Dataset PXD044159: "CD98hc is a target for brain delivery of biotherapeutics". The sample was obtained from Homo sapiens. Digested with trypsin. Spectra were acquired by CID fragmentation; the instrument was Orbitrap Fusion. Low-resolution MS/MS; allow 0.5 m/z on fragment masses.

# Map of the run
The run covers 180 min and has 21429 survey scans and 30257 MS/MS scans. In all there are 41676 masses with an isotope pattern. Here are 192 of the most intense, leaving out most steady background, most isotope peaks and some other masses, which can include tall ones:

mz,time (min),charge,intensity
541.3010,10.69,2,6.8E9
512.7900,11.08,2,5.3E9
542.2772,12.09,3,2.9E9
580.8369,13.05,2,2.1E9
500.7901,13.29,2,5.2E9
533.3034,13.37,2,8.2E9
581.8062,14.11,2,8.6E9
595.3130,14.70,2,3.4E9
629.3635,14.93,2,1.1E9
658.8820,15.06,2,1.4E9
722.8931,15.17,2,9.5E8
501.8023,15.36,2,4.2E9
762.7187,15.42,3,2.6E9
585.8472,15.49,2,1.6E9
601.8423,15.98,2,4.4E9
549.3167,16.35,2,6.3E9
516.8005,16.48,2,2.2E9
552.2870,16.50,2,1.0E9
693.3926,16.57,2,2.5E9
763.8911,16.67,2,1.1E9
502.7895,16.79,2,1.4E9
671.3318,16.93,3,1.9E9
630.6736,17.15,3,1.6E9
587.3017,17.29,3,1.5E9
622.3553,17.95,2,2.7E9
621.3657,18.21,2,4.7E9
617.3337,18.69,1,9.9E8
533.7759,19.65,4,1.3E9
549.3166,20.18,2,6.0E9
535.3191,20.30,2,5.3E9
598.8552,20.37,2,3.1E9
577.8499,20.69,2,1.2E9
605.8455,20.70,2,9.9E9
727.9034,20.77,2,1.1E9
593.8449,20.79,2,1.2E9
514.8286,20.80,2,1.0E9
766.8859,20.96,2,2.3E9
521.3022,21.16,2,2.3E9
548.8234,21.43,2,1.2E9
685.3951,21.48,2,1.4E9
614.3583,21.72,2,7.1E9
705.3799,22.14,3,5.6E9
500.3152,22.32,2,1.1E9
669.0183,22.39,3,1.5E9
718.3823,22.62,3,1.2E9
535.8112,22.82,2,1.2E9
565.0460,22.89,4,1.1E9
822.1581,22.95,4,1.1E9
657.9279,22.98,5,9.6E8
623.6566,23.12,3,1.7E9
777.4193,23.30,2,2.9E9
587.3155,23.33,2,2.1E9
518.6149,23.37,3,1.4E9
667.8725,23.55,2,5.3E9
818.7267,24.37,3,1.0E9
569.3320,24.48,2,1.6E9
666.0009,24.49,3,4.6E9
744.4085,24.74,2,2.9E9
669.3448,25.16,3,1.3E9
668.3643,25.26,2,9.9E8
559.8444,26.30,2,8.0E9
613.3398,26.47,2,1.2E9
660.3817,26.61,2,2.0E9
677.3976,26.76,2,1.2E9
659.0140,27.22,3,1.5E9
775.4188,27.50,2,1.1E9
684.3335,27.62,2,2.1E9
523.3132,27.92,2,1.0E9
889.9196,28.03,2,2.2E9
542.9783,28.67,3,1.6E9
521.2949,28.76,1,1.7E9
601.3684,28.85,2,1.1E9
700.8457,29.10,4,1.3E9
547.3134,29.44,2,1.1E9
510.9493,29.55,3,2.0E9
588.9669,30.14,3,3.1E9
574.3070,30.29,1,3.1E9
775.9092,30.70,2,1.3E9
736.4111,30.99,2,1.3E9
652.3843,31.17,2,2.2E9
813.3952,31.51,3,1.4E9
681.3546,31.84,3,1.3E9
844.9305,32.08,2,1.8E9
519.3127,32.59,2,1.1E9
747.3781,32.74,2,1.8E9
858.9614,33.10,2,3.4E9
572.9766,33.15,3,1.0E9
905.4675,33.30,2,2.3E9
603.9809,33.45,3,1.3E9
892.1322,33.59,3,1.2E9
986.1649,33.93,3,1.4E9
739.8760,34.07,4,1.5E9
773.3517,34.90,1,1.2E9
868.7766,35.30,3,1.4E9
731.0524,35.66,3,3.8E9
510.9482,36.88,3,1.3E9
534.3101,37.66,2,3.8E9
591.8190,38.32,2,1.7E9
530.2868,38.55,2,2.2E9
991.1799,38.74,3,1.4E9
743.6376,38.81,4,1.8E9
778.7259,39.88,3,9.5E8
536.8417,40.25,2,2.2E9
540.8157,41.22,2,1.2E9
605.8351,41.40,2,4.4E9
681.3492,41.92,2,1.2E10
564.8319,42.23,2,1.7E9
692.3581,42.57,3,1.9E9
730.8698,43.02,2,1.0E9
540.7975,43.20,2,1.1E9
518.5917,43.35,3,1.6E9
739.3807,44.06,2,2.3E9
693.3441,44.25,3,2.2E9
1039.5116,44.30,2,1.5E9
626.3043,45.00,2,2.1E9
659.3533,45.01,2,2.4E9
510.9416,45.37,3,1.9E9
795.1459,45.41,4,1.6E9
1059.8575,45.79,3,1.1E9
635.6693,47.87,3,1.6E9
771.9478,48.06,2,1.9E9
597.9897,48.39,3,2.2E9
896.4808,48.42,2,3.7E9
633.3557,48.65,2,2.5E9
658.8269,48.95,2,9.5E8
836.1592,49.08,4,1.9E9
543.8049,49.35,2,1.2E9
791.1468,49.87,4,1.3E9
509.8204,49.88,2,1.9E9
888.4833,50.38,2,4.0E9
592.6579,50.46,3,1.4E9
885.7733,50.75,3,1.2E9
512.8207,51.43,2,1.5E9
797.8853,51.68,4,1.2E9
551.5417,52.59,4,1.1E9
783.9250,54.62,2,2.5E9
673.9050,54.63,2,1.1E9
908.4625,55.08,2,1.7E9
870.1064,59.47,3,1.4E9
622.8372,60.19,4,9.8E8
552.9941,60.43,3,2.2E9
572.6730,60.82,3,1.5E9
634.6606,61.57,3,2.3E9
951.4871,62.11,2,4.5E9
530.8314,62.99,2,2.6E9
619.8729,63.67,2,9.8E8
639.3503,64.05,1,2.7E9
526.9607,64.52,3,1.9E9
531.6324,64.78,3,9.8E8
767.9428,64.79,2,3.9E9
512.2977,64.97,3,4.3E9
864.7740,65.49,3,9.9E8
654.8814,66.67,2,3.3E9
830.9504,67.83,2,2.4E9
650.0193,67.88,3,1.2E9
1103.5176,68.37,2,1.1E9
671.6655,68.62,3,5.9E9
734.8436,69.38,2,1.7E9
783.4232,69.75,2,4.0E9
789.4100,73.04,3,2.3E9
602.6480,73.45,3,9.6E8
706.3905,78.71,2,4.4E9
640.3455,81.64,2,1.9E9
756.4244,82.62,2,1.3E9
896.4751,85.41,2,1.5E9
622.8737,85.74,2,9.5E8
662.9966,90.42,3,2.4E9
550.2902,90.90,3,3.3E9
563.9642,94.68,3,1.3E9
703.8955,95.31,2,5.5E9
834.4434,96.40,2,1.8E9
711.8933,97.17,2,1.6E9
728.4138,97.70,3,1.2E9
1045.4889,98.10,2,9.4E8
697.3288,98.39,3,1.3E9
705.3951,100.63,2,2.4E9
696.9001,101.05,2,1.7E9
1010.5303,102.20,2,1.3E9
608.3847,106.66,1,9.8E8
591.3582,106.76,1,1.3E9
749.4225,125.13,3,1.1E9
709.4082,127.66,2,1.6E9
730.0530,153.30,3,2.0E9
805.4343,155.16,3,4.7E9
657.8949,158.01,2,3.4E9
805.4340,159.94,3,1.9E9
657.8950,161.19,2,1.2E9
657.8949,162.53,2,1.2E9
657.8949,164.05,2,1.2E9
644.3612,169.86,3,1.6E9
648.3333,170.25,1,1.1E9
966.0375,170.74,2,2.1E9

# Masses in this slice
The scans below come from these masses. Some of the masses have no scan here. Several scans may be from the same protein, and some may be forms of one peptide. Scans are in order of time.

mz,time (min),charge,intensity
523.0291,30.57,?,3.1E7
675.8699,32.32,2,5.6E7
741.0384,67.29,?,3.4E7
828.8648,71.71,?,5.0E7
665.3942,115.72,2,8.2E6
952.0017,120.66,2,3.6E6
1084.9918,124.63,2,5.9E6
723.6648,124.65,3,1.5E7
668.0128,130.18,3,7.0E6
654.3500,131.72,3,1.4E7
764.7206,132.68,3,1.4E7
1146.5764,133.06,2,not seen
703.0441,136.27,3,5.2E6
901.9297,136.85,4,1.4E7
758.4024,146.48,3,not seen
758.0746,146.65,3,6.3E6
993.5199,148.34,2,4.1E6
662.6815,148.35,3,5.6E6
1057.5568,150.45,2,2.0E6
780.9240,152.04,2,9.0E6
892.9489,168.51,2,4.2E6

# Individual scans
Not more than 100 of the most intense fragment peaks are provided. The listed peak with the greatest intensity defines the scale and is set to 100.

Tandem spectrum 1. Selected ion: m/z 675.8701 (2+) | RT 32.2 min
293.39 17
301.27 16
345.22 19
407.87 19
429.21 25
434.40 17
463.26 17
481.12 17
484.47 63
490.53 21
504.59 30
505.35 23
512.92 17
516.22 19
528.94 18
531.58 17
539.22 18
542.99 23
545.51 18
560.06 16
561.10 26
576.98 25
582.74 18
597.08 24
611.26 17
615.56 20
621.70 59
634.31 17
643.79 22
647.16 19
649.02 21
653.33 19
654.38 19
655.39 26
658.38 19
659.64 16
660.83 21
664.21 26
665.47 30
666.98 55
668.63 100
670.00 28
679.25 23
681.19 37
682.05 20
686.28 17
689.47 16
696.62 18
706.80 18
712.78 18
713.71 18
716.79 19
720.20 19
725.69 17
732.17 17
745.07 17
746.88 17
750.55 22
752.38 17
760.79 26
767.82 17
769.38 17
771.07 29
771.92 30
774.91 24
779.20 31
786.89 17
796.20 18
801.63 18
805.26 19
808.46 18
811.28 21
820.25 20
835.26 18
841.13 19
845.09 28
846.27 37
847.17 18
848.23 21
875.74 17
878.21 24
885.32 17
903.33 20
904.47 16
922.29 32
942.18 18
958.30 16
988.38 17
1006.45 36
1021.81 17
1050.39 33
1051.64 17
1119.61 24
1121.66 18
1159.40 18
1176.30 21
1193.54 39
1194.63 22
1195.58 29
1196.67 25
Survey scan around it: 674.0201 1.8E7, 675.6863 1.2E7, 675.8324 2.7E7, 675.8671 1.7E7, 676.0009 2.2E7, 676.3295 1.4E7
Match: [TMT6plex]-AQSYAQQLGR
Probability: 99%
Fragment annotation:
- p-H2O++, 666.98
- b7, 1006.45
- y9, 1050.39
- y8, 922.29
- b2, 429.21
- b8, 1119.61
- b4, 679.25
- b3, 516.22
- y3, 345.22
- y7, 835.26
- b7-H2O, 988.38
- b1 or y5++, 301.27

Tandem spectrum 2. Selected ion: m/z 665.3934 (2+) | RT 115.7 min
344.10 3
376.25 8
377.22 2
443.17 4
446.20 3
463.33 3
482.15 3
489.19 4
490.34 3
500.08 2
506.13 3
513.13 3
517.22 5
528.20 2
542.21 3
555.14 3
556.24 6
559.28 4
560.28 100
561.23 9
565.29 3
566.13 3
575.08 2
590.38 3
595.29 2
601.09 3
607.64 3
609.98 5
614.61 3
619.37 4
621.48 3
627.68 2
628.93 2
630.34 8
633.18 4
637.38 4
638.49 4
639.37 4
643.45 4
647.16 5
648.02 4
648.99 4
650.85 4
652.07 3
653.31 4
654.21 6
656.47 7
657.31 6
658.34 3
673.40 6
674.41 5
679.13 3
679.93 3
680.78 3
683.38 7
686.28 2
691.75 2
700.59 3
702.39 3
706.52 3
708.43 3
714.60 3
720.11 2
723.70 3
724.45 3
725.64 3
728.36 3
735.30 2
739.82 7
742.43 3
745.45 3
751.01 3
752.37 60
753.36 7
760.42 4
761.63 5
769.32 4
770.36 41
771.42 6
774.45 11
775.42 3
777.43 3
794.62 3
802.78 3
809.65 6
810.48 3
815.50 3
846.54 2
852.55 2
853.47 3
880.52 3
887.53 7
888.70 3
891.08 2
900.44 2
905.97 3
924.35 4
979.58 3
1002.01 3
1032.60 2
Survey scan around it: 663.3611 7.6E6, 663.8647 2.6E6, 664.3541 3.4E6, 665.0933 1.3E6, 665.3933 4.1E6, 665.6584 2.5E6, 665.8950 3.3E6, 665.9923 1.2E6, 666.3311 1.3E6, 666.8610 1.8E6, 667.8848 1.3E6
Match: DLDVITIPSK[TMT6plex]
Probability: 99%
Fragment annotation:
- y3, 560.28
- b7-H2O, 752.37
- b7, 770.36
- y5, 774.45
- y3 M+1, 561.23
- y1, 376.25
- b7-H2O M+1, 753.36
- y6, 887.53
- b5, 556.24
- y4, 673.40
- b7 M+1, 771.42
- b4, 443.17
- b3, 344.10
- y6 M+1, 888.70
- y2, 463.33
- y5 M+1, 775.42
- y1 M+1, 377.22

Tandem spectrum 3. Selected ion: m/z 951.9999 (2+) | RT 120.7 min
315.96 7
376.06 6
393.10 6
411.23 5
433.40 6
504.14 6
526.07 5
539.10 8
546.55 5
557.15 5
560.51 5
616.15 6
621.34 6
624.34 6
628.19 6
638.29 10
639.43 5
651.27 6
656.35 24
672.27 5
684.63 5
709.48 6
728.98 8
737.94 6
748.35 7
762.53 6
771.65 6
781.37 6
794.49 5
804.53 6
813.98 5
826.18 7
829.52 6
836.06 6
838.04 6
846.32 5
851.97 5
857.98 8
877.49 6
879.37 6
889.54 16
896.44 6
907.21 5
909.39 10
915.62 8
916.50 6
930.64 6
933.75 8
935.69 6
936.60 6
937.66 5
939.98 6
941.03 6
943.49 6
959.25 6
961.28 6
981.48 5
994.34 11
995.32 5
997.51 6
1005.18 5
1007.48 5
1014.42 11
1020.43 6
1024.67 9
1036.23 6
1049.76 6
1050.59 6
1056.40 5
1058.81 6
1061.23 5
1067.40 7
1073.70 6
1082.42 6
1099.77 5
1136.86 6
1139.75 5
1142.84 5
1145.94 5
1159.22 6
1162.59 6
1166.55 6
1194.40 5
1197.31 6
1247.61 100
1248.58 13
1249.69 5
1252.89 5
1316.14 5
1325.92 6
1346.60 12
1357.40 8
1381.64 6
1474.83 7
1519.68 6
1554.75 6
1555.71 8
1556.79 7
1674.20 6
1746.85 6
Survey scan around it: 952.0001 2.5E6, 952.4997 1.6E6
Match: [TMT6plex]-YEELDDSLYLGK[TMT6plex]
Probability: 90%
Fragment annotation:
- b6, 994.34
- y6, 909.39
- y7, 1024.67
- b9, 1357.40
- y4, 709.48
- b5, 879.37
- y10, 1381.64
- b2-H2O, 504.14
- b1, 393.10
- y1, 376.06
- b3, 651.27
- y7-NH3, 1007.48
- b8, 1194.40
- b6 M+1, 995.32

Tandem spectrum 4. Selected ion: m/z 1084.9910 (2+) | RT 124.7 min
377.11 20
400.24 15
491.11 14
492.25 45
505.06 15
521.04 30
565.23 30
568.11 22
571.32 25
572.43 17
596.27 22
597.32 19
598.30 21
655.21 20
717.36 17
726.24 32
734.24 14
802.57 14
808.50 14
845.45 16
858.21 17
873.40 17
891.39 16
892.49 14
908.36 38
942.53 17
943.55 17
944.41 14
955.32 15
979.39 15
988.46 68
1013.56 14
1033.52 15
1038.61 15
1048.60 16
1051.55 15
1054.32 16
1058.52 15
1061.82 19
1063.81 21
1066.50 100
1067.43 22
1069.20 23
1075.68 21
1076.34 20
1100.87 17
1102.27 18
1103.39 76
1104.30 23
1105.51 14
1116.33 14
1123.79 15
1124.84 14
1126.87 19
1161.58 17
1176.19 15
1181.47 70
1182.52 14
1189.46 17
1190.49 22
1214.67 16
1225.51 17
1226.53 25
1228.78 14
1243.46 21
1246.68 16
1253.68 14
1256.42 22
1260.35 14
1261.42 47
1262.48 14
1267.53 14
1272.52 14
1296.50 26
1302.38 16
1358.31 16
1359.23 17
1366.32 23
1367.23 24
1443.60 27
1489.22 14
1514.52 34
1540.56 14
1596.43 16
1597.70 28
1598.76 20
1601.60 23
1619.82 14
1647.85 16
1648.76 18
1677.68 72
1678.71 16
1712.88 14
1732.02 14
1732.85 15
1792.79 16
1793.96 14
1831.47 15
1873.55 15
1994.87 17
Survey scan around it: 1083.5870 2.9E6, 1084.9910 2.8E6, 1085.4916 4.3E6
Match: [TMT6plex]-FDYAFDDSAPNEMVYR
Probability: 99%
Fragment annotation:
- y9, 1066.50
- b7, 1103.39
- y14, 1677.68
- y10, 1181.47
- b6, 988.46
- b9, 1261.42
- b2, 492.25
- y7, 908.36
- y13, 1514.52
- b4, 726.24
- y12, 1443.60
- y11, 1296.50
- b12, 1601.60
- b7 M+1, 1104.30
- y4, 568.11
- b8, 1190.49
- y9 M+1, 1067.43
- b9-H2O, 1243.46
- b3, 655.21
- b1, 377.11
- b15, 1994.87
- b5, 873.40
- y15, 1792.79
- y7-NH3, 891.39
- y14 M+1, 1678.71
- a5, 845.45
- y8, 979.39
- b9 M+1, 1262.48
- y10 M+1, 1182.52
- y15 M+1, 1793.96

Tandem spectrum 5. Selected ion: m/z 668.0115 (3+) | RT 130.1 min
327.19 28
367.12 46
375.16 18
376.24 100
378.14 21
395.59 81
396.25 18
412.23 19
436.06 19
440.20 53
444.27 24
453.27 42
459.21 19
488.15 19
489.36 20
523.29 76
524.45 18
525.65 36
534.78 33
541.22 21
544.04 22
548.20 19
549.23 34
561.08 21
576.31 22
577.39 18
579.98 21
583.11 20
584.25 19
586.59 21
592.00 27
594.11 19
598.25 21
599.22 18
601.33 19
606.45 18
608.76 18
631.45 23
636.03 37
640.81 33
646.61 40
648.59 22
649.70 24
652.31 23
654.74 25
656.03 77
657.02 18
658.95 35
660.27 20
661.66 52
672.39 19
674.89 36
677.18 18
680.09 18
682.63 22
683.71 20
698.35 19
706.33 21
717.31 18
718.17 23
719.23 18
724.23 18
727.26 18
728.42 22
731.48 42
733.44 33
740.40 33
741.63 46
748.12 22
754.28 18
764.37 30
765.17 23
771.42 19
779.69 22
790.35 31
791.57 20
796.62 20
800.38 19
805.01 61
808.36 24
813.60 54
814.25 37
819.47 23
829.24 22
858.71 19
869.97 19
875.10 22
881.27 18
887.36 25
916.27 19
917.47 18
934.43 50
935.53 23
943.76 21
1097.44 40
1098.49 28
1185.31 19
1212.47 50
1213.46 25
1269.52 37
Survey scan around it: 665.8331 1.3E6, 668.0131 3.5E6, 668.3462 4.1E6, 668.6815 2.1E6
Match: [TMT6plex]-VDVEFDYDGPLM[Oxidation]K[TMT6plex]
Probability: 99%
Fragment annotation:
- y1, 376.24
- y2, 523.29
- b12-H2O++, 805.01
- b6, 934.43
- b8, 1212.47
- b11-H2O++, 731.48
- y6++, 453.27
- b7, 1097.44
- b9, 1269.52
- b12++, 814.25
- b10-H2O++, 674.89
- b7++, 549.23
- y4, 733.44
- b11++, 740.40
- y7++, 534.78
- y5, 790.35
- b7 M+1, 1098.49
- b8 M+1, 1213.46
- b2 or y6-H2O++, 444.27
- b5, 819.47
- b6 M+1, 935.53
- b4, 672.39
- y2 M+1, 524.45

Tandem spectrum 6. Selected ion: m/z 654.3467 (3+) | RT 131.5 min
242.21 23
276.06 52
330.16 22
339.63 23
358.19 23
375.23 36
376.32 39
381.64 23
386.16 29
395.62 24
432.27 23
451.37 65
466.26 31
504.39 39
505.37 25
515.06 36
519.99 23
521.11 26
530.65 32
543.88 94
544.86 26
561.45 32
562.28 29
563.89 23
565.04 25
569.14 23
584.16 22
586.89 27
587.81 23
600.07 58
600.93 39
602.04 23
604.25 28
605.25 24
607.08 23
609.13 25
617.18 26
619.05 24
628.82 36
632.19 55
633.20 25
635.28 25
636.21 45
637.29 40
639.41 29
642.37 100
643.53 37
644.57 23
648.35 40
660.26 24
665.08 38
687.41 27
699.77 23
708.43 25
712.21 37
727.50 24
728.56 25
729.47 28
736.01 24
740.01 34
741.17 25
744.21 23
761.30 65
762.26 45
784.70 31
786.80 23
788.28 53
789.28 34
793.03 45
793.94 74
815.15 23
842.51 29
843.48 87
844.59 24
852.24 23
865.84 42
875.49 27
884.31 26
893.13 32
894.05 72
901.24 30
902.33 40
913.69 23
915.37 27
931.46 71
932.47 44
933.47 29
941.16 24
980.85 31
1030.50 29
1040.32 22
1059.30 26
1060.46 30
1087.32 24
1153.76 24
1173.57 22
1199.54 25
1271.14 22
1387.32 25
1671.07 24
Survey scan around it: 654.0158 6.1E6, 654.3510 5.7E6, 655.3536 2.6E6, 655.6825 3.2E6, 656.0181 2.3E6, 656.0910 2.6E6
Match: [TMT6plex]-GQFPELQGLEQ[Deamidated]EVTR
Probability: 80%
Not ruled out: [TMT6plex]-GQFPELQ[Deamidated]GLEQEVTR (prob. 10%)
Fragment annotation for the leading candidate:
- b8++, 543.88
- b13++, 843.48
- b12++, 793.94
- b14++, 894.05
- b9++, 600.07
- b5, 788.28
- y2, 276.06
- y6, 762.26
- p-H2O+++, 648.35
- b10++, 665.08
- y3, 375.23
- b7++, 515.06
- b5 M+1, 789.28
- y9++, 530.65
- y9, 1060.46
- b11++, 729.47
- y8-NH3, 915.37
- y7, 875.49
- b9, 1199.54
- y5, 633.20
- y6++, 381.64
- y10, 1173.57

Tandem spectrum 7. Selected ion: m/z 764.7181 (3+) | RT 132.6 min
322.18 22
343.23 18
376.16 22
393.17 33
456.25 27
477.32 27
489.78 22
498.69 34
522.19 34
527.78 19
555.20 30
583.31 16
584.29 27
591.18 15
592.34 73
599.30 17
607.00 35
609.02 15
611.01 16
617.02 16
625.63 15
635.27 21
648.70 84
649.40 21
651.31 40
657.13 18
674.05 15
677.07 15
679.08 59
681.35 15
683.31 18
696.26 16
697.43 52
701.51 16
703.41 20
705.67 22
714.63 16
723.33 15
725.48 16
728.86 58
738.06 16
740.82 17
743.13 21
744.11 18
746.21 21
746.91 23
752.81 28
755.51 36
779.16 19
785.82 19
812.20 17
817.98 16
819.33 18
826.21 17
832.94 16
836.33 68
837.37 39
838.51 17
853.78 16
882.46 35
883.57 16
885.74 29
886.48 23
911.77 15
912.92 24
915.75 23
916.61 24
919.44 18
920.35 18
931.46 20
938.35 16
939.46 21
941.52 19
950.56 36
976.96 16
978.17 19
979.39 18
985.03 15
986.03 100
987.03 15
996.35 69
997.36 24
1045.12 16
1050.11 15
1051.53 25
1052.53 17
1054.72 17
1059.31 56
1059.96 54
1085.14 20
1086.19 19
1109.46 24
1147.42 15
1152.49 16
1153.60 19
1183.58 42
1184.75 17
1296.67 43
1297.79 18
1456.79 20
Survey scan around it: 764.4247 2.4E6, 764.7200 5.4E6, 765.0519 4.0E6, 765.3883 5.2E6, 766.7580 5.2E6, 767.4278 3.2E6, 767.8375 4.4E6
Match: [TMT6plex]-LLQLGQGDELC[Carbamidomethyl]GQEEAFR
Probability: 99%
Fragment annotation:
- b16++, 986.03
- b10++, 648.70
- b9++, 592.34
- y8, 996.35
- y7, 836.33
- b11++, 728.86
- b17++, 1059.31
- b4, 697.43
- b10, 1296.67
- b9, 1183.58
- y5, 651.31
- y7 M+1, 837.37
- b15++, 950.56
- b6, 882.46
- y4, 522.19
- y8++, 498.69
- y3, 393.17
- y9++, 555.20
- b3, 584.29
- b2, 456.25
- y9, 1109.46
- y8 M+1, 997.36
- y12++, 705.67
- y2, 322.18
- y3-NH3, 376.16
- b7, 939.46
- b11, 1456.79
- b15-H2O++, 941.52
- y6, 779.16
- y7-NH3, 819.33
- b10 M+1, 1297.79
- b1, 343.23
- b9 M+1, 1184.75
- b6 M+1, 883.57

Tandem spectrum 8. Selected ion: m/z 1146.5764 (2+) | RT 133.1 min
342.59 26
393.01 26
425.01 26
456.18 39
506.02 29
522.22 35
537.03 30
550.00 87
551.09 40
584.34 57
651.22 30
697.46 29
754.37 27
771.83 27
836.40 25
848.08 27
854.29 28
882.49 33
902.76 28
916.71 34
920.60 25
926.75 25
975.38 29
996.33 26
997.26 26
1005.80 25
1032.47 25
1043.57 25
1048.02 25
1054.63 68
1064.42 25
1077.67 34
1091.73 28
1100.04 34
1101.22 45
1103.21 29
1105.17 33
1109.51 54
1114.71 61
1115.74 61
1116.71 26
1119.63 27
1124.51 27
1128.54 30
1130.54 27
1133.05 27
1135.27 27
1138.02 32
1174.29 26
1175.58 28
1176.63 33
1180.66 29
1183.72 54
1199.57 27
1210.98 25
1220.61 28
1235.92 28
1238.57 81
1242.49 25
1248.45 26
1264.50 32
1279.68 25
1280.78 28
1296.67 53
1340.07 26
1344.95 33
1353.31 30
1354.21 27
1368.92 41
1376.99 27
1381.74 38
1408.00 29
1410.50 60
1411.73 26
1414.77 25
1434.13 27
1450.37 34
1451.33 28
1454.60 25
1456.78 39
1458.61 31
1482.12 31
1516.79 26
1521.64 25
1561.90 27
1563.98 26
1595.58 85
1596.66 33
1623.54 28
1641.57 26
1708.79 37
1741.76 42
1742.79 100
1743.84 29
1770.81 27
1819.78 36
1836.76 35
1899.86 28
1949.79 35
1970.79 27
The same neutral mass as scan 7, in a different charge state and at about the same time. The peaks in common include that scan's b10, b11, y3, y4, y5, y7, y8 and y9.
Match: [TMT6plex]-LLQLGQGDELC[Carbamidomethyl]GQEEAFR
Probability: 99%
Fragment annotation:
- y14, 1595.58
- y10, 1238.57
- b8, 1054.63
- y12, 1410.50
- b3, 584.34
- y9, 1109.51
- b9, 1183.72
- b10, 1296.67
- b11, 1456.78
- b2, 456.18
- y15, 1708.79
- y17, 1949.79
- y4, 522.22
- y16, 1836.76
- y14 M+1, 1596.66
- b6, 882.49
- y11, 1353.31
- y5, 651.22
- b4, 697.46
- y17++, 975.38
- b15, 1899.86
- y11 M+1, 1354.21
- b16, 1970.79
- b5, 754.37
- b14, 1770.81
- y8, 996.33
- y3, 393.01
- y7, 836.40
- b10-NH3, 1279.68
- y13-NH3, 1521.64

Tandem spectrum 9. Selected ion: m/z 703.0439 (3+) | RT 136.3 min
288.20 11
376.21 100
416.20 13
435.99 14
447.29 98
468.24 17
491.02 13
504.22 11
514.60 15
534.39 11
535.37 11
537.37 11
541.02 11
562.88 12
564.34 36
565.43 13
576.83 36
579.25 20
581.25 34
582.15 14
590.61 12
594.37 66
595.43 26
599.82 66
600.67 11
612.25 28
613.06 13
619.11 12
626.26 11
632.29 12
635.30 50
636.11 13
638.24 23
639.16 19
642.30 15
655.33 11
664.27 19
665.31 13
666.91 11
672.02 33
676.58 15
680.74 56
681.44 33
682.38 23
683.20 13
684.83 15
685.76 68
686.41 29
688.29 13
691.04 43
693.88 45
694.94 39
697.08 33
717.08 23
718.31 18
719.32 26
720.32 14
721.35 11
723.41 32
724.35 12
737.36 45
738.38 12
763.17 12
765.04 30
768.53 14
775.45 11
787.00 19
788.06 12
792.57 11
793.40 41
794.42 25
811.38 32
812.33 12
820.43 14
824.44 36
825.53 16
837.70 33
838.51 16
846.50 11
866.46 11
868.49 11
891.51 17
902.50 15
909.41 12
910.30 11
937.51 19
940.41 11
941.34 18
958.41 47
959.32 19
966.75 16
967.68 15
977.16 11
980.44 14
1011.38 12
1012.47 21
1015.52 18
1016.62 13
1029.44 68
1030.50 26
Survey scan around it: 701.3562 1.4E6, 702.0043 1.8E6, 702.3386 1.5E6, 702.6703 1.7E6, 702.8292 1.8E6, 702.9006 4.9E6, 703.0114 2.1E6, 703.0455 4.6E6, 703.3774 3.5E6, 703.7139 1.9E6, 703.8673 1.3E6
Match: [TMT6plex]-LQEVEAEVAATGTYQLR
Probability: 99%
Fragment annotation:
- b11++, 685.76
- b9++, 599.82
- b10++, 635.30
- y6, 737.36
- b8++, 564.34
- p-H2O+++, 697.08
- b4-H2O, 681.44
- b13++, 765.04
- y4, 579.25
- y9, 980.44
- y9++, 491.02
- y3, 416.20
- y8, 909.41
- y6 M+1, 738.38
- b14++, 846.50
- y2, 288.20

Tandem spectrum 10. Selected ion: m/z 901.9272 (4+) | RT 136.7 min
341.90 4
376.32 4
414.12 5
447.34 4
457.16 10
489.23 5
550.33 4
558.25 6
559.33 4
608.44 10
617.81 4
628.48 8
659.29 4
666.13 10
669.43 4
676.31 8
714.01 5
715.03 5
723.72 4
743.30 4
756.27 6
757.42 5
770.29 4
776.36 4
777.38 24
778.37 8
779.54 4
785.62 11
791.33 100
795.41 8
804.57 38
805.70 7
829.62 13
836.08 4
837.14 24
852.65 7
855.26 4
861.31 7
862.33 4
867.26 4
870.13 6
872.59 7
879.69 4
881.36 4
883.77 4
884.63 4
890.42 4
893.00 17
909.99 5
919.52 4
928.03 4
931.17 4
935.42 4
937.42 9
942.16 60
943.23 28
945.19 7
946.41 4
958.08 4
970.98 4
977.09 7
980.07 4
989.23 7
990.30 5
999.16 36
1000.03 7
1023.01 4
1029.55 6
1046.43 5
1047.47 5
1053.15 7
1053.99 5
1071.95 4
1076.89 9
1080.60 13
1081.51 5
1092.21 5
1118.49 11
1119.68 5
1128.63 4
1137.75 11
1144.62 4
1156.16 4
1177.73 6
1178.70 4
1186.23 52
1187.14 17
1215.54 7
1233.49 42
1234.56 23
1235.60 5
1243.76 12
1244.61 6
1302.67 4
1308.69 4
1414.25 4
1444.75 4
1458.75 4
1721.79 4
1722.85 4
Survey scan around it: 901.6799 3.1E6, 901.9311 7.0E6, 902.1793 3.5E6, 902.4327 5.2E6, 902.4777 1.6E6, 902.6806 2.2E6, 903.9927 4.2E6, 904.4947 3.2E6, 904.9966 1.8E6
Match: [TMT6plex]-AIFDTPDEDPNYNPLPEERPGGFAWGEGQR picked at isotope +1
Probability: 90%
Fragment annotation:
- y21+++, 791.33
- y17++, 942.16
- y21++, 1186.23
- b9, 1233.49
- b12++, 804.57
- y18++, 999.16
- b5, 777.38
- y15++, 837.14
- b9 M+1, 1234.56
- y22+++, 829.62
- y19++, 1080.60
- y22++, 1243.76
- y20++, 1137.75
- b8, 1118.49
- b10++ or y18+++, 666.13
- y25-H2O+++ or y25-NH3+++, 937.42
- b4, 676.31
- b5 M+1, 778.37
- b9-H2O, 1215.54
- b8 M+1, 1119.68
- y4, 489.23
- y10-H2O, 1046.43
- b2, 414.12
- y25++, 1414.25
- b11, 1444.75
- b13 M+1, 1722.85
- b13, 1721.79

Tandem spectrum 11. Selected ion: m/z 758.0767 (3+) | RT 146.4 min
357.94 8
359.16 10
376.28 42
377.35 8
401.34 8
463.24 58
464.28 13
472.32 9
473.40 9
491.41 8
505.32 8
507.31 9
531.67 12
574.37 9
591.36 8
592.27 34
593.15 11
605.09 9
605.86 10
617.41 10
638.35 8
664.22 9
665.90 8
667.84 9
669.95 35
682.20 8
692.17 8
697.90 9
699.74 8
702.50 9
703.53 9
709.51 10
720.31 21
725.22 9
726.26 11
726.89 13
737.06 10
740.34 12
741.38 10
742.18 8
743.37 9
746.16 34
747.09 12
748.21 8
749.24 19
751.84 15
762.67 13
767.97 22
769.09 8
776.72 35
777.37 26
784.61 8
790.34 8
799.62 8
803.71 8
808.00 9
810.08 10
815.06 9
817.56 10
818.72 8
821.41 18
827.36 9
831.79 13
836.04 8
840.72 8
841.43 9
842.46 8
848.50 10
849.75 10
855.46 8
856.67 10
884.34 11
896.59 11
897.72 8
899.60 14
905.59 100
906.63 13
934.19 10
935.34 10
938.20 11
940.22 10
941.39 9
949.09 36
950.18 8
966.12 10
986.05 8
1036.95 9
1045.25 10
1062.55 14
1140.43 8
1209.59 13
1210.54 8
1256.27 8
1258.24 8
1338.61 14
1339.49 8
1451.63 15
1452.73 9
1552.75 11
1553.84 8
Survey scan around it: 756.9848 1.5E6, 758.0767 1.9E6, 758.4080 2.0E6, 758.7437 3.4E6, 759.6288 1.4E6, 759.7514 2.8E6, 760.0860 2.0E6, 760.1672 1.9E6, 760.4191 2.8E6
Match: [TMT6plex]-GLLEEQYFELTQESK[TMT6plex]
Probability: 99%
Fragment annotation:
- b13++, 905.59
- y2, 463.24
- y1, 376.28
- b14++, 949.09
- b9++, 669.95
- b11++, 776.72
- y3, 592.27
- b11-H2O++, 767.97
- y4, 720.31
- y5, 821.41
- b10, 1451.63
- b6, 899.60
- b9, 1338.61
- b7, 1062.55
- y2 M+1, 464.28
- b8, 1209.59
- b13-H2O++, 896.59
- b10++, 726.26
- b11, 1552.75
- y3 M+1, 593.15
- y1-NH3, 359.16
- b12++, 841.43
- b10 M+1, 1452.73
- y1 M+1, 377.35
- b9 M+1, 1339.49
- b11 M+1, 1553.84

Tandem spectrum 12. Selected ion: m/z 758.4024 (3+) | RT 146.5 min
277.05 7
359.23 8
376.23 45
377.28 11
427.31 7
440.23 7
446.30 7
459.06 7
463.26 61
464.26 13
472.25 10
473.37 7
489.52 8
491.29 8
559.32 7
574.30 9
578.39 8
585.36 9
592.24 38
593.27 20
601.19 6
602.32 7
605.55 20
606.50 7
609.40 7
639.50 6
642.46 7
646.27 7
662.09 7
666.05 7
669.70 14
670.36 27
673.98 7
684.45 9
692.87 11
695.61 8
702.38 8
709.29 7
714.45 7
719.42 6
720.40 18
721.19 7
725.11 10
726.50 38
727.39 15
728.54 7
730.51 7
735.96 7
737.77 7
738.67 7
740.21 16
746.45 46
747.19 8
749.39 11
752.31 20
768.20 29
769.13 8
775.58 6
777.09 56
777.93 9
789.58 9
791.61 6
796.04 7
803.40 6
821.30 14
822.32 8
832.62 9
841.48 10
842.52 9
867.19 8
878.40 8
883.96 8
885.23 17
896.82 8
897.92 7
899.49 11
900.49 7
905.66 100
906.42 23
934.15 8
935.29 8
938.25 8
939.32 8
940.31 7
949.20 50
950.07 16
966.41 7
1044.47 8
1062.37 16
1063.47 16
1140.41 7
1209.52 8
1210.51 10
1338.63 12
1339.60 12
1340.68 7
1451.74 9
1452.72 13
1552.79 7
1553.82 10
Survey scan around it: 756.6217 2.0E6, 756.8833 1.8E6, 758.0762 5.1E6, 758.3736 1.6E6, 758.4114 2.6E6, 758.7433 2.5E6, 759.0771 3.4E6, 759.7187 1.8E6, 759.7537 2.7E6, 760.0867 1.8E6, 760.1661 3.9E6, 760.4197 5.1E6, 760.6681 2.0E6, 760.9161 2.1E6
Match: [TMT6plex]-GLLEEQ[Deamidated]YFELTQESK[TMT6plex]
Probability: 35%
Not ruled out: [TMT6plex]-GLLEEQYFELTQESK[TMT6plex] picked at isotope +1 (prob. 15%)
Fragment annotation for the leading candidate:
- b13++, 905.66
- y2, 463.26
- b11++, 777.09
- b14++, 949.20
- y1, 376.23
- b10++, 726.50
- y3, 592.24
- b9++, 670.36
- y4, 720.40
- y5, 821.30
- b10, 1452.72
- y2 M+1, 464.26
- b9, 1339.60
- y1 M+1, 377.28
- y8 or b8, 1210.51
- b12++, 841.48
- b11, 1553.82
- y3-H2O, 574.30
- b12-H2O++, 832.62
- y5 M+1, 822.32
- y1-NH3, 359.23
- y4-H2O, 702.38
- y2-NH3, 446.30
- b9 M+1, 1340.68
- b4, 642.46
- y5-H2O, 803.40

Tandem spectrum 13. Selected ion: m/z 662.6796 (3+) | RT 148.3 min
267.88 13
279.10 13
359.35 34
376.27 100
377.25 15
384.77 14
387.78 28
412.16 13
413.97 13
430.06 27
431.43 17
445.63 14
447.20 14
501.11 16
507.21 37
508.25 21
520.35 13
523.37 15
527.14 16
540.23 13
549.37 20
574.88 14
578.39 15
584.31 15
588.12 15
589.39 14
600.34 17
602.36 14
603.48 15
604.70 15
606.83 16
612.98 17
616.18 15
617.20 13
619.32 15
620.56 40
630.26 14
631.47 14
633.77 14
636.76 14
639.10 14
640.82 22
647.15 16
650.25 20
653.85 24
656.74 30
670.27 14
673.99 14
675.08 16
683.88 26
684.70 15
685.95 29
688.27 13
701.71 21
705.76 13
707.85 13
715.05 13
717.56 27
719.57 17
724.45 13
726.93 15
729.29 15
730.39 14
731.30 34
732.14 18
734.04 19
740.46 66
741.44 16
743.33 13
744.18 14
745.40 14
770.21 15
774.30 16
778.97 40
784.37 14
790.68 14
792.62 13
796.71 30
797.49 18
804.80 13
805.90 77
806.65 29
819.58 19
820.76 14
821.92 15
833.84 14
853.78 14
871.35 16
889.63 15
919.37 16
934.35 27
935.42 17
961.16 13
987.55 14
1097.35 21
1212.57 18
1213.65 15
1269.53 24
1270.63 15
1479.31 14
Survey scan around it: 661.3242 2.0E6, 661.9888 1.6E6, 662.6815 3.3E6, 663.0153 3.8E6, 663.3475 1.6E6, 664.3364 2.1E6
Relative to scan 5, this peptide measures about 16.00 Da lighter. Shared peaks include scan 5's b6, b7, b7++, b8, b9, b11++ and y1. Shifted by that mass, divided by the ion's charge: scan 5's b12++ to 805.90, y2 to 507.21, y4 to 717.56, y5 to 774.30.
Match: [TMT6plex]-VDVEFDYDGPLMK[TMT6plex]
Probability: 99%
Fragment annotation:
- y1, 376.27
- b12++, 805.90
- b11++, 740.46
- y3, 620.56
- y2, 507.21
- y4++, 359.35
- b11-H2O++, 731.30
- b12-H2O++, 796.71
- p-H2O+++, 656.74
- y4, 717.56
- b6, 934.35
- b10++, 683.88
- b9, 1269.53
- b7, 1097.35
- b7++, 549.37
- b8, 1212.57
- b6 M+1, 935.42
- y5, 774.30
- b8++, 606.83
- y8++, 584.31
- b8 M+1, 1213.65
- b9 M+1, 1270.63
- y6, 889.63
- y1 M+1, 377.25
- y3-H2O, 602.36

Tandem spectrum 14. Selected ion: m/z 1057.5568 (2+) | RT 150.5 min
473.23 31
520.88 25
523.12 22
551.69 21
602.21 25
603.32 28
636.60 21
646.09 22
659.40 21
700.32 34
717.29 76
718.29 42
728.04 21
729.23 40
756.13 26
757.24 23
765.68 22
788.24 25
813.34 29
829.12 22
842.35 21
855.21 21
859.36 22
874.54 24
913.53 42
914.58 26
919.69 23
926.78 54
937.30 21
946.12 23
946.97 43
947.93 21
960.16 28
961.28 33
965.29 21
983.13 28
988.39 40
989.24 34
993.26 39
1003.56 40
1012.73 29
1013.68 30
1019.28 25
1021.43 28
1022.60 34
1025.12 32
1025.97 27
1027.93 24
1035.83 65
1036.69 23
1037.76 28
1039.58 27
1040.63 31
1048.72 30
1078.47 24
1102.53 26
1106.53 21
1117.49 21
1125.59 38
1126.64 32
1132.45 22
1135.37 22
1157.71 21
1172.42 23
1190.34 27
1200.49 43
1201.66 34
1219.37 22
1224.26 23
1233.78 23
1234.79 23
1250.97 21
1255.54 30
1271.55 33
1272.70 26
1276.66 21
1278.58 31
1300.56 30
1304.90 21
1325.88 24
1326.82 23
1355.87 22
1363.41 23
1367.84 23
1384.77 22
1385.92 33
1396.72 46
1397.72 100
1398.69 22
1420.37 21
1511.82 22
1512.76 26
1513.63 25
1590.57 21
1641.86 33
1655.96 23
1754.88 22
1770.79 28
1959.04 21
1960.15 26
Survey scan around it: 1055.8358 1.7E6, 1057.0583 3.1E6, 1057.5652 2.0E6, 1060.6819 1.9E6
Match: [TMT6plex]-NEEDAAELVALAQAVNAR picked at isotope +1
Probability: 40%
Not ruled out: [TMT6plex]-NEEDAAELVALAQ[Deamidated]AVNAR (prob. 10%)
Fragment annotation for the leading candidate:
- b4, 717.29
- y14, 1396.72
- b9, 1200.49
- b4 M+1, 718.29
- y9, 913.53
- b7, 988.39
- y7, 729.23
- y11, 1125.59
- b4-NH3, 700.32
- b9 M+1, 1201.66
- b10, 1271.55
- y11 M+1, 1126.64
- b2, 473.23
- b10 M+1, 1272.70
- y9 M+1, 914.58
- b3, 602.21
- b5, 788.24
- b6, 859.36
- y15, 1511.82
- b11, 1384.77
- b6-NH3 or y8, 842.35

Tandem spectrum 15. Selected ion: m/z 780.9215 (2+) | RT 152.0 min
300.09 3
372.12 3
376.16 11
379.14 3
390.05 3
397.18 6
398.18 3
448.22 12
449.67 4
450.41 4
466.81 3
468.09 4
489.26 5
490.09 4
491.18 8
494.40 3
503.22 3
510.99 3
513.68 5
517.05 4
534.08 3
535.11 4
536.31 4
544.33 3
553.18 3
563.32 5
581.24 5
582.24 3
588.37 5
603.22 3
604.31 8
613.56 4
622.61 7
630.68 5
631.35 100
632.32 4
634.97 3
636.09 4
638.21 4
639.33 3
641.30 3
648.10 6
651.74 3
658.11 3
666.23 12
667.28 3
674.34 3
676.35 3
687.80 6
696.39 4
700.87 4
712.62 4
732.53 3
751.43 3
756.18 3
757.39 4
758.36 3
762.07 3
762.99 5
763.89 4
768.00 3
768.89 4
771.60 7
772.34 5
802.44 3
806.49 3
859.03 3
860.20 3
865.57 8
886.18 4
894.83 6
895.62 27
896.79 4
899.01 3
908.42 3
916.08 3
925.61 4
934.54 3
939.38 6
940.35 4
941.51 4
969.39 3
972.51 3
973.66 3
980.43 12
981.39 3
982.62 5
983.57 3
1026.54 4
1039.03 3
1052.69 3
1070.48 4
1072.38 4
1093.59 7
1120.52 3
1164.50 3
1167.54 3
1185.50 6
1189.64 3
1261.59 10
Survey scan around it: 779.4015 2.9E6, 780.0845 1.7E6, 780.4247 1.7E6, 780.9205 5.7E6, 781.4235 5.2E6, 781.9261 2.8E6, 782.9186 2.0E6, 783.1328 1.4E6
Match: EGIPALDNFLDK[TMT6plex]
Probability: 90%
Fragment annotation:
- y9++, 631.35
- y6, 980.43
- y1, 376.16
- y9, 1261.59
- y3, 604.31
- y7, 1093.59
- b9-H2O, 939.38
- b11, 1185.50
- b4, 397.18
- b6-H2O, 563.32
- b6, 581.24
- b5, 468.09
- b10, 1070.48
- y8, 1164.50
- y4, 751.43
- b3, 300.09
- b4-H2O, 379.14
- b11-H2O, 1167.54
- y6 M+1, 981.39

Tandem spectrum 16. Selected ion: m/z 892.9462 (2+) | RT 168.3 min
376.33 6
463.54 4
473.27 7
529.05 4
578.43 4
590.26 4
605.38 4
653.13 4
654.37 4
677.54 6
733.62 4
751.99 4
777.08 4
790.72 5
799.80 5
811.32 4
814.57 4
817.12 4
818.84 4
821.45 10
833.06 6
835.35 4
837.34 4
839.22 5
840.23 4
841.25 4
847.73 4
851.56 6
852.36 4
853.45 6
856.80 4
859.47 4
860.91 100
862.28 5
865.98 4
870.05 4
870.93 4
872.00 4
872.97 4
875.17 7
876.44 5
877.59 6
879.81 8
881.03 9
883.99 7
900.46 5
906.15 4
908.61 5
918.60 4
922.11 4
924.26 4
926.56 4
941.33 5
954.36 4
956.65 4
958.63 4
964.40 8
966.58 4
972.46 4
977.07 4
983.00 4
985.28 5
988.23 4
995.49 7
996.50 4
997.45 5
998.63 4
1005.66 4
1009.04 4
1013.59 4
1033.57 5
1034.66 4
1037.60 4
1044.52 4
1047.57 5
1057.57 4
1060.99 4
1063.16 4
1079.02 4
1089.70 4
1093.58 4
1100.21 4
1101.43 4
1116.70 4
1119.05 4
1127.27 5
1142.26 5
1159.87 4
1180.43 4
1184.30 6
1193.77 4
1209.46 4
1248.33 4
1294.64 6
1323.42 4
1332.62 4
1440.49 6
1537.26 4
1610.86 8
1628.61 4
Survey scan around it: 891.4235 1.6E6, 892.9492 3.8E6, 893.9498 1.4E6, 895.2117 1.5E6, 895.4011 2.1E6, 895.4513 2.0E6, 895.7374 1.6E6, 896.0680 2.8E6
Match: [TMT6plex]-DFLTDLVM[Oxidation]SEVDR
Probability: 90%
Fragment annotation:
- b5, 821.45
- b12, 1610.86
- y8, 964.40
- b7, 1033.57
- b7 M+1, 1034.66

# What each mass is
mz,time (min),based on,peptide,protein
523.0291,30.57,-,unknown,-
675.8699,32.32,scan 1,[TMT6plex]-AQSYAQQLGR,NOS3
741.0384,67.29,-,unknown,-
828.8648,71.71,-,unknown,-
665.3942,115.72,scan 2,DLDVITIPSK[TMT6plex],KIF2A
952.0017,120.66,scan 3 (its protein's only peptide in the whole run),[TMT6plex]-YEELDDSLYLGK[TMT6plex],CARD6 (rests on one peptide)
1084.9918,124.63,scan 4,[TMT6plex]-FDYAFDDSAPNEMVYR,KIF2A
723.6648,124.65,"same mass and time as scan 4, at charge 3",[TMT6plex]-FDYAFDDSAPNEMVYR,KIF2A
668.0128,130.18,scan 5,[TMT6plex]-VDVEFDYDGPLM[Oxidation]K[TMT6plex],ABAT
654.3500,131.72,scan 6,[TMT6plex]-GQFPELQGLEQ[Deamidated]EVTR (site uncertain),RIPOR1
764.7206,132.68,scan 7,[TMT6plex]-LLQLGQGDELC[Carbamidomethyl]GQEEAFR,NOS3
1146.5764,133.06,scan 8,[TMT6plex]-LLQLGQGDELC[Carbamidomethyl]GQEEAFR,NOS3
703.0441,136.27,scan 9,[TMT6plex]-LQEVEAEVAATGTYQLR,NOS3
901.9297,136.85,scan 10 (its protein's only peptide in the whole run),[TMT6plex]-AIFDTPDEDPNYNPLPEERPGGFAWGEGQR picked at isotope +1,DERL2 (rests on one peptide)
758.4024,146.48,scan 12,[TMT6plex]-GLLEEQ[Deamidated]YFELTQESK[TMT6plex] (only a guess),"ROCK1, if the peptide is right"
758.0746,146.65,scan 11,[TMT6plex]-GLLEEQYFELTQESK[TMT6plex],ROCK1
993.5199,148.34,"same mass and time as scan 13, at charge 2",[TMT6plex]-VDVEFDYDGPLMK[TMT6plex],ABAT
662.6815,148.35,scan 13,[TMT6plex]-VDVEFDYDGPLMK[TMT6plex],ABAT
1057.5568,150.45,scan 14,[TMT6plex]-NEEDAAELVALAQAVNAR picked at isotope +1 (only a guess),"UBA1, if the peptide is right"
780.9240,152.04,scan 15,EGIPALDNFLDK[TMT6plex],EEF2
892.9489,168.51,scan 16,[TMT6plex]-DFLTDLVM[Oxidation]SEVDR,RASAL2

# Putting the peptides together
- Scans 1, 7, 8 and 9: 3 peptides of Nitric oxide synthase 3 (NOS3, P29474). These scans cover residues 150-166, 531-540 and 679-696 of its 1203 residues.
- Scans 2 and 4: 2 peptides of Kinesin-like protein KIF2A (KIF2A, O00139). These scans cover residues 242-251 and 276-291 of its 706 residues.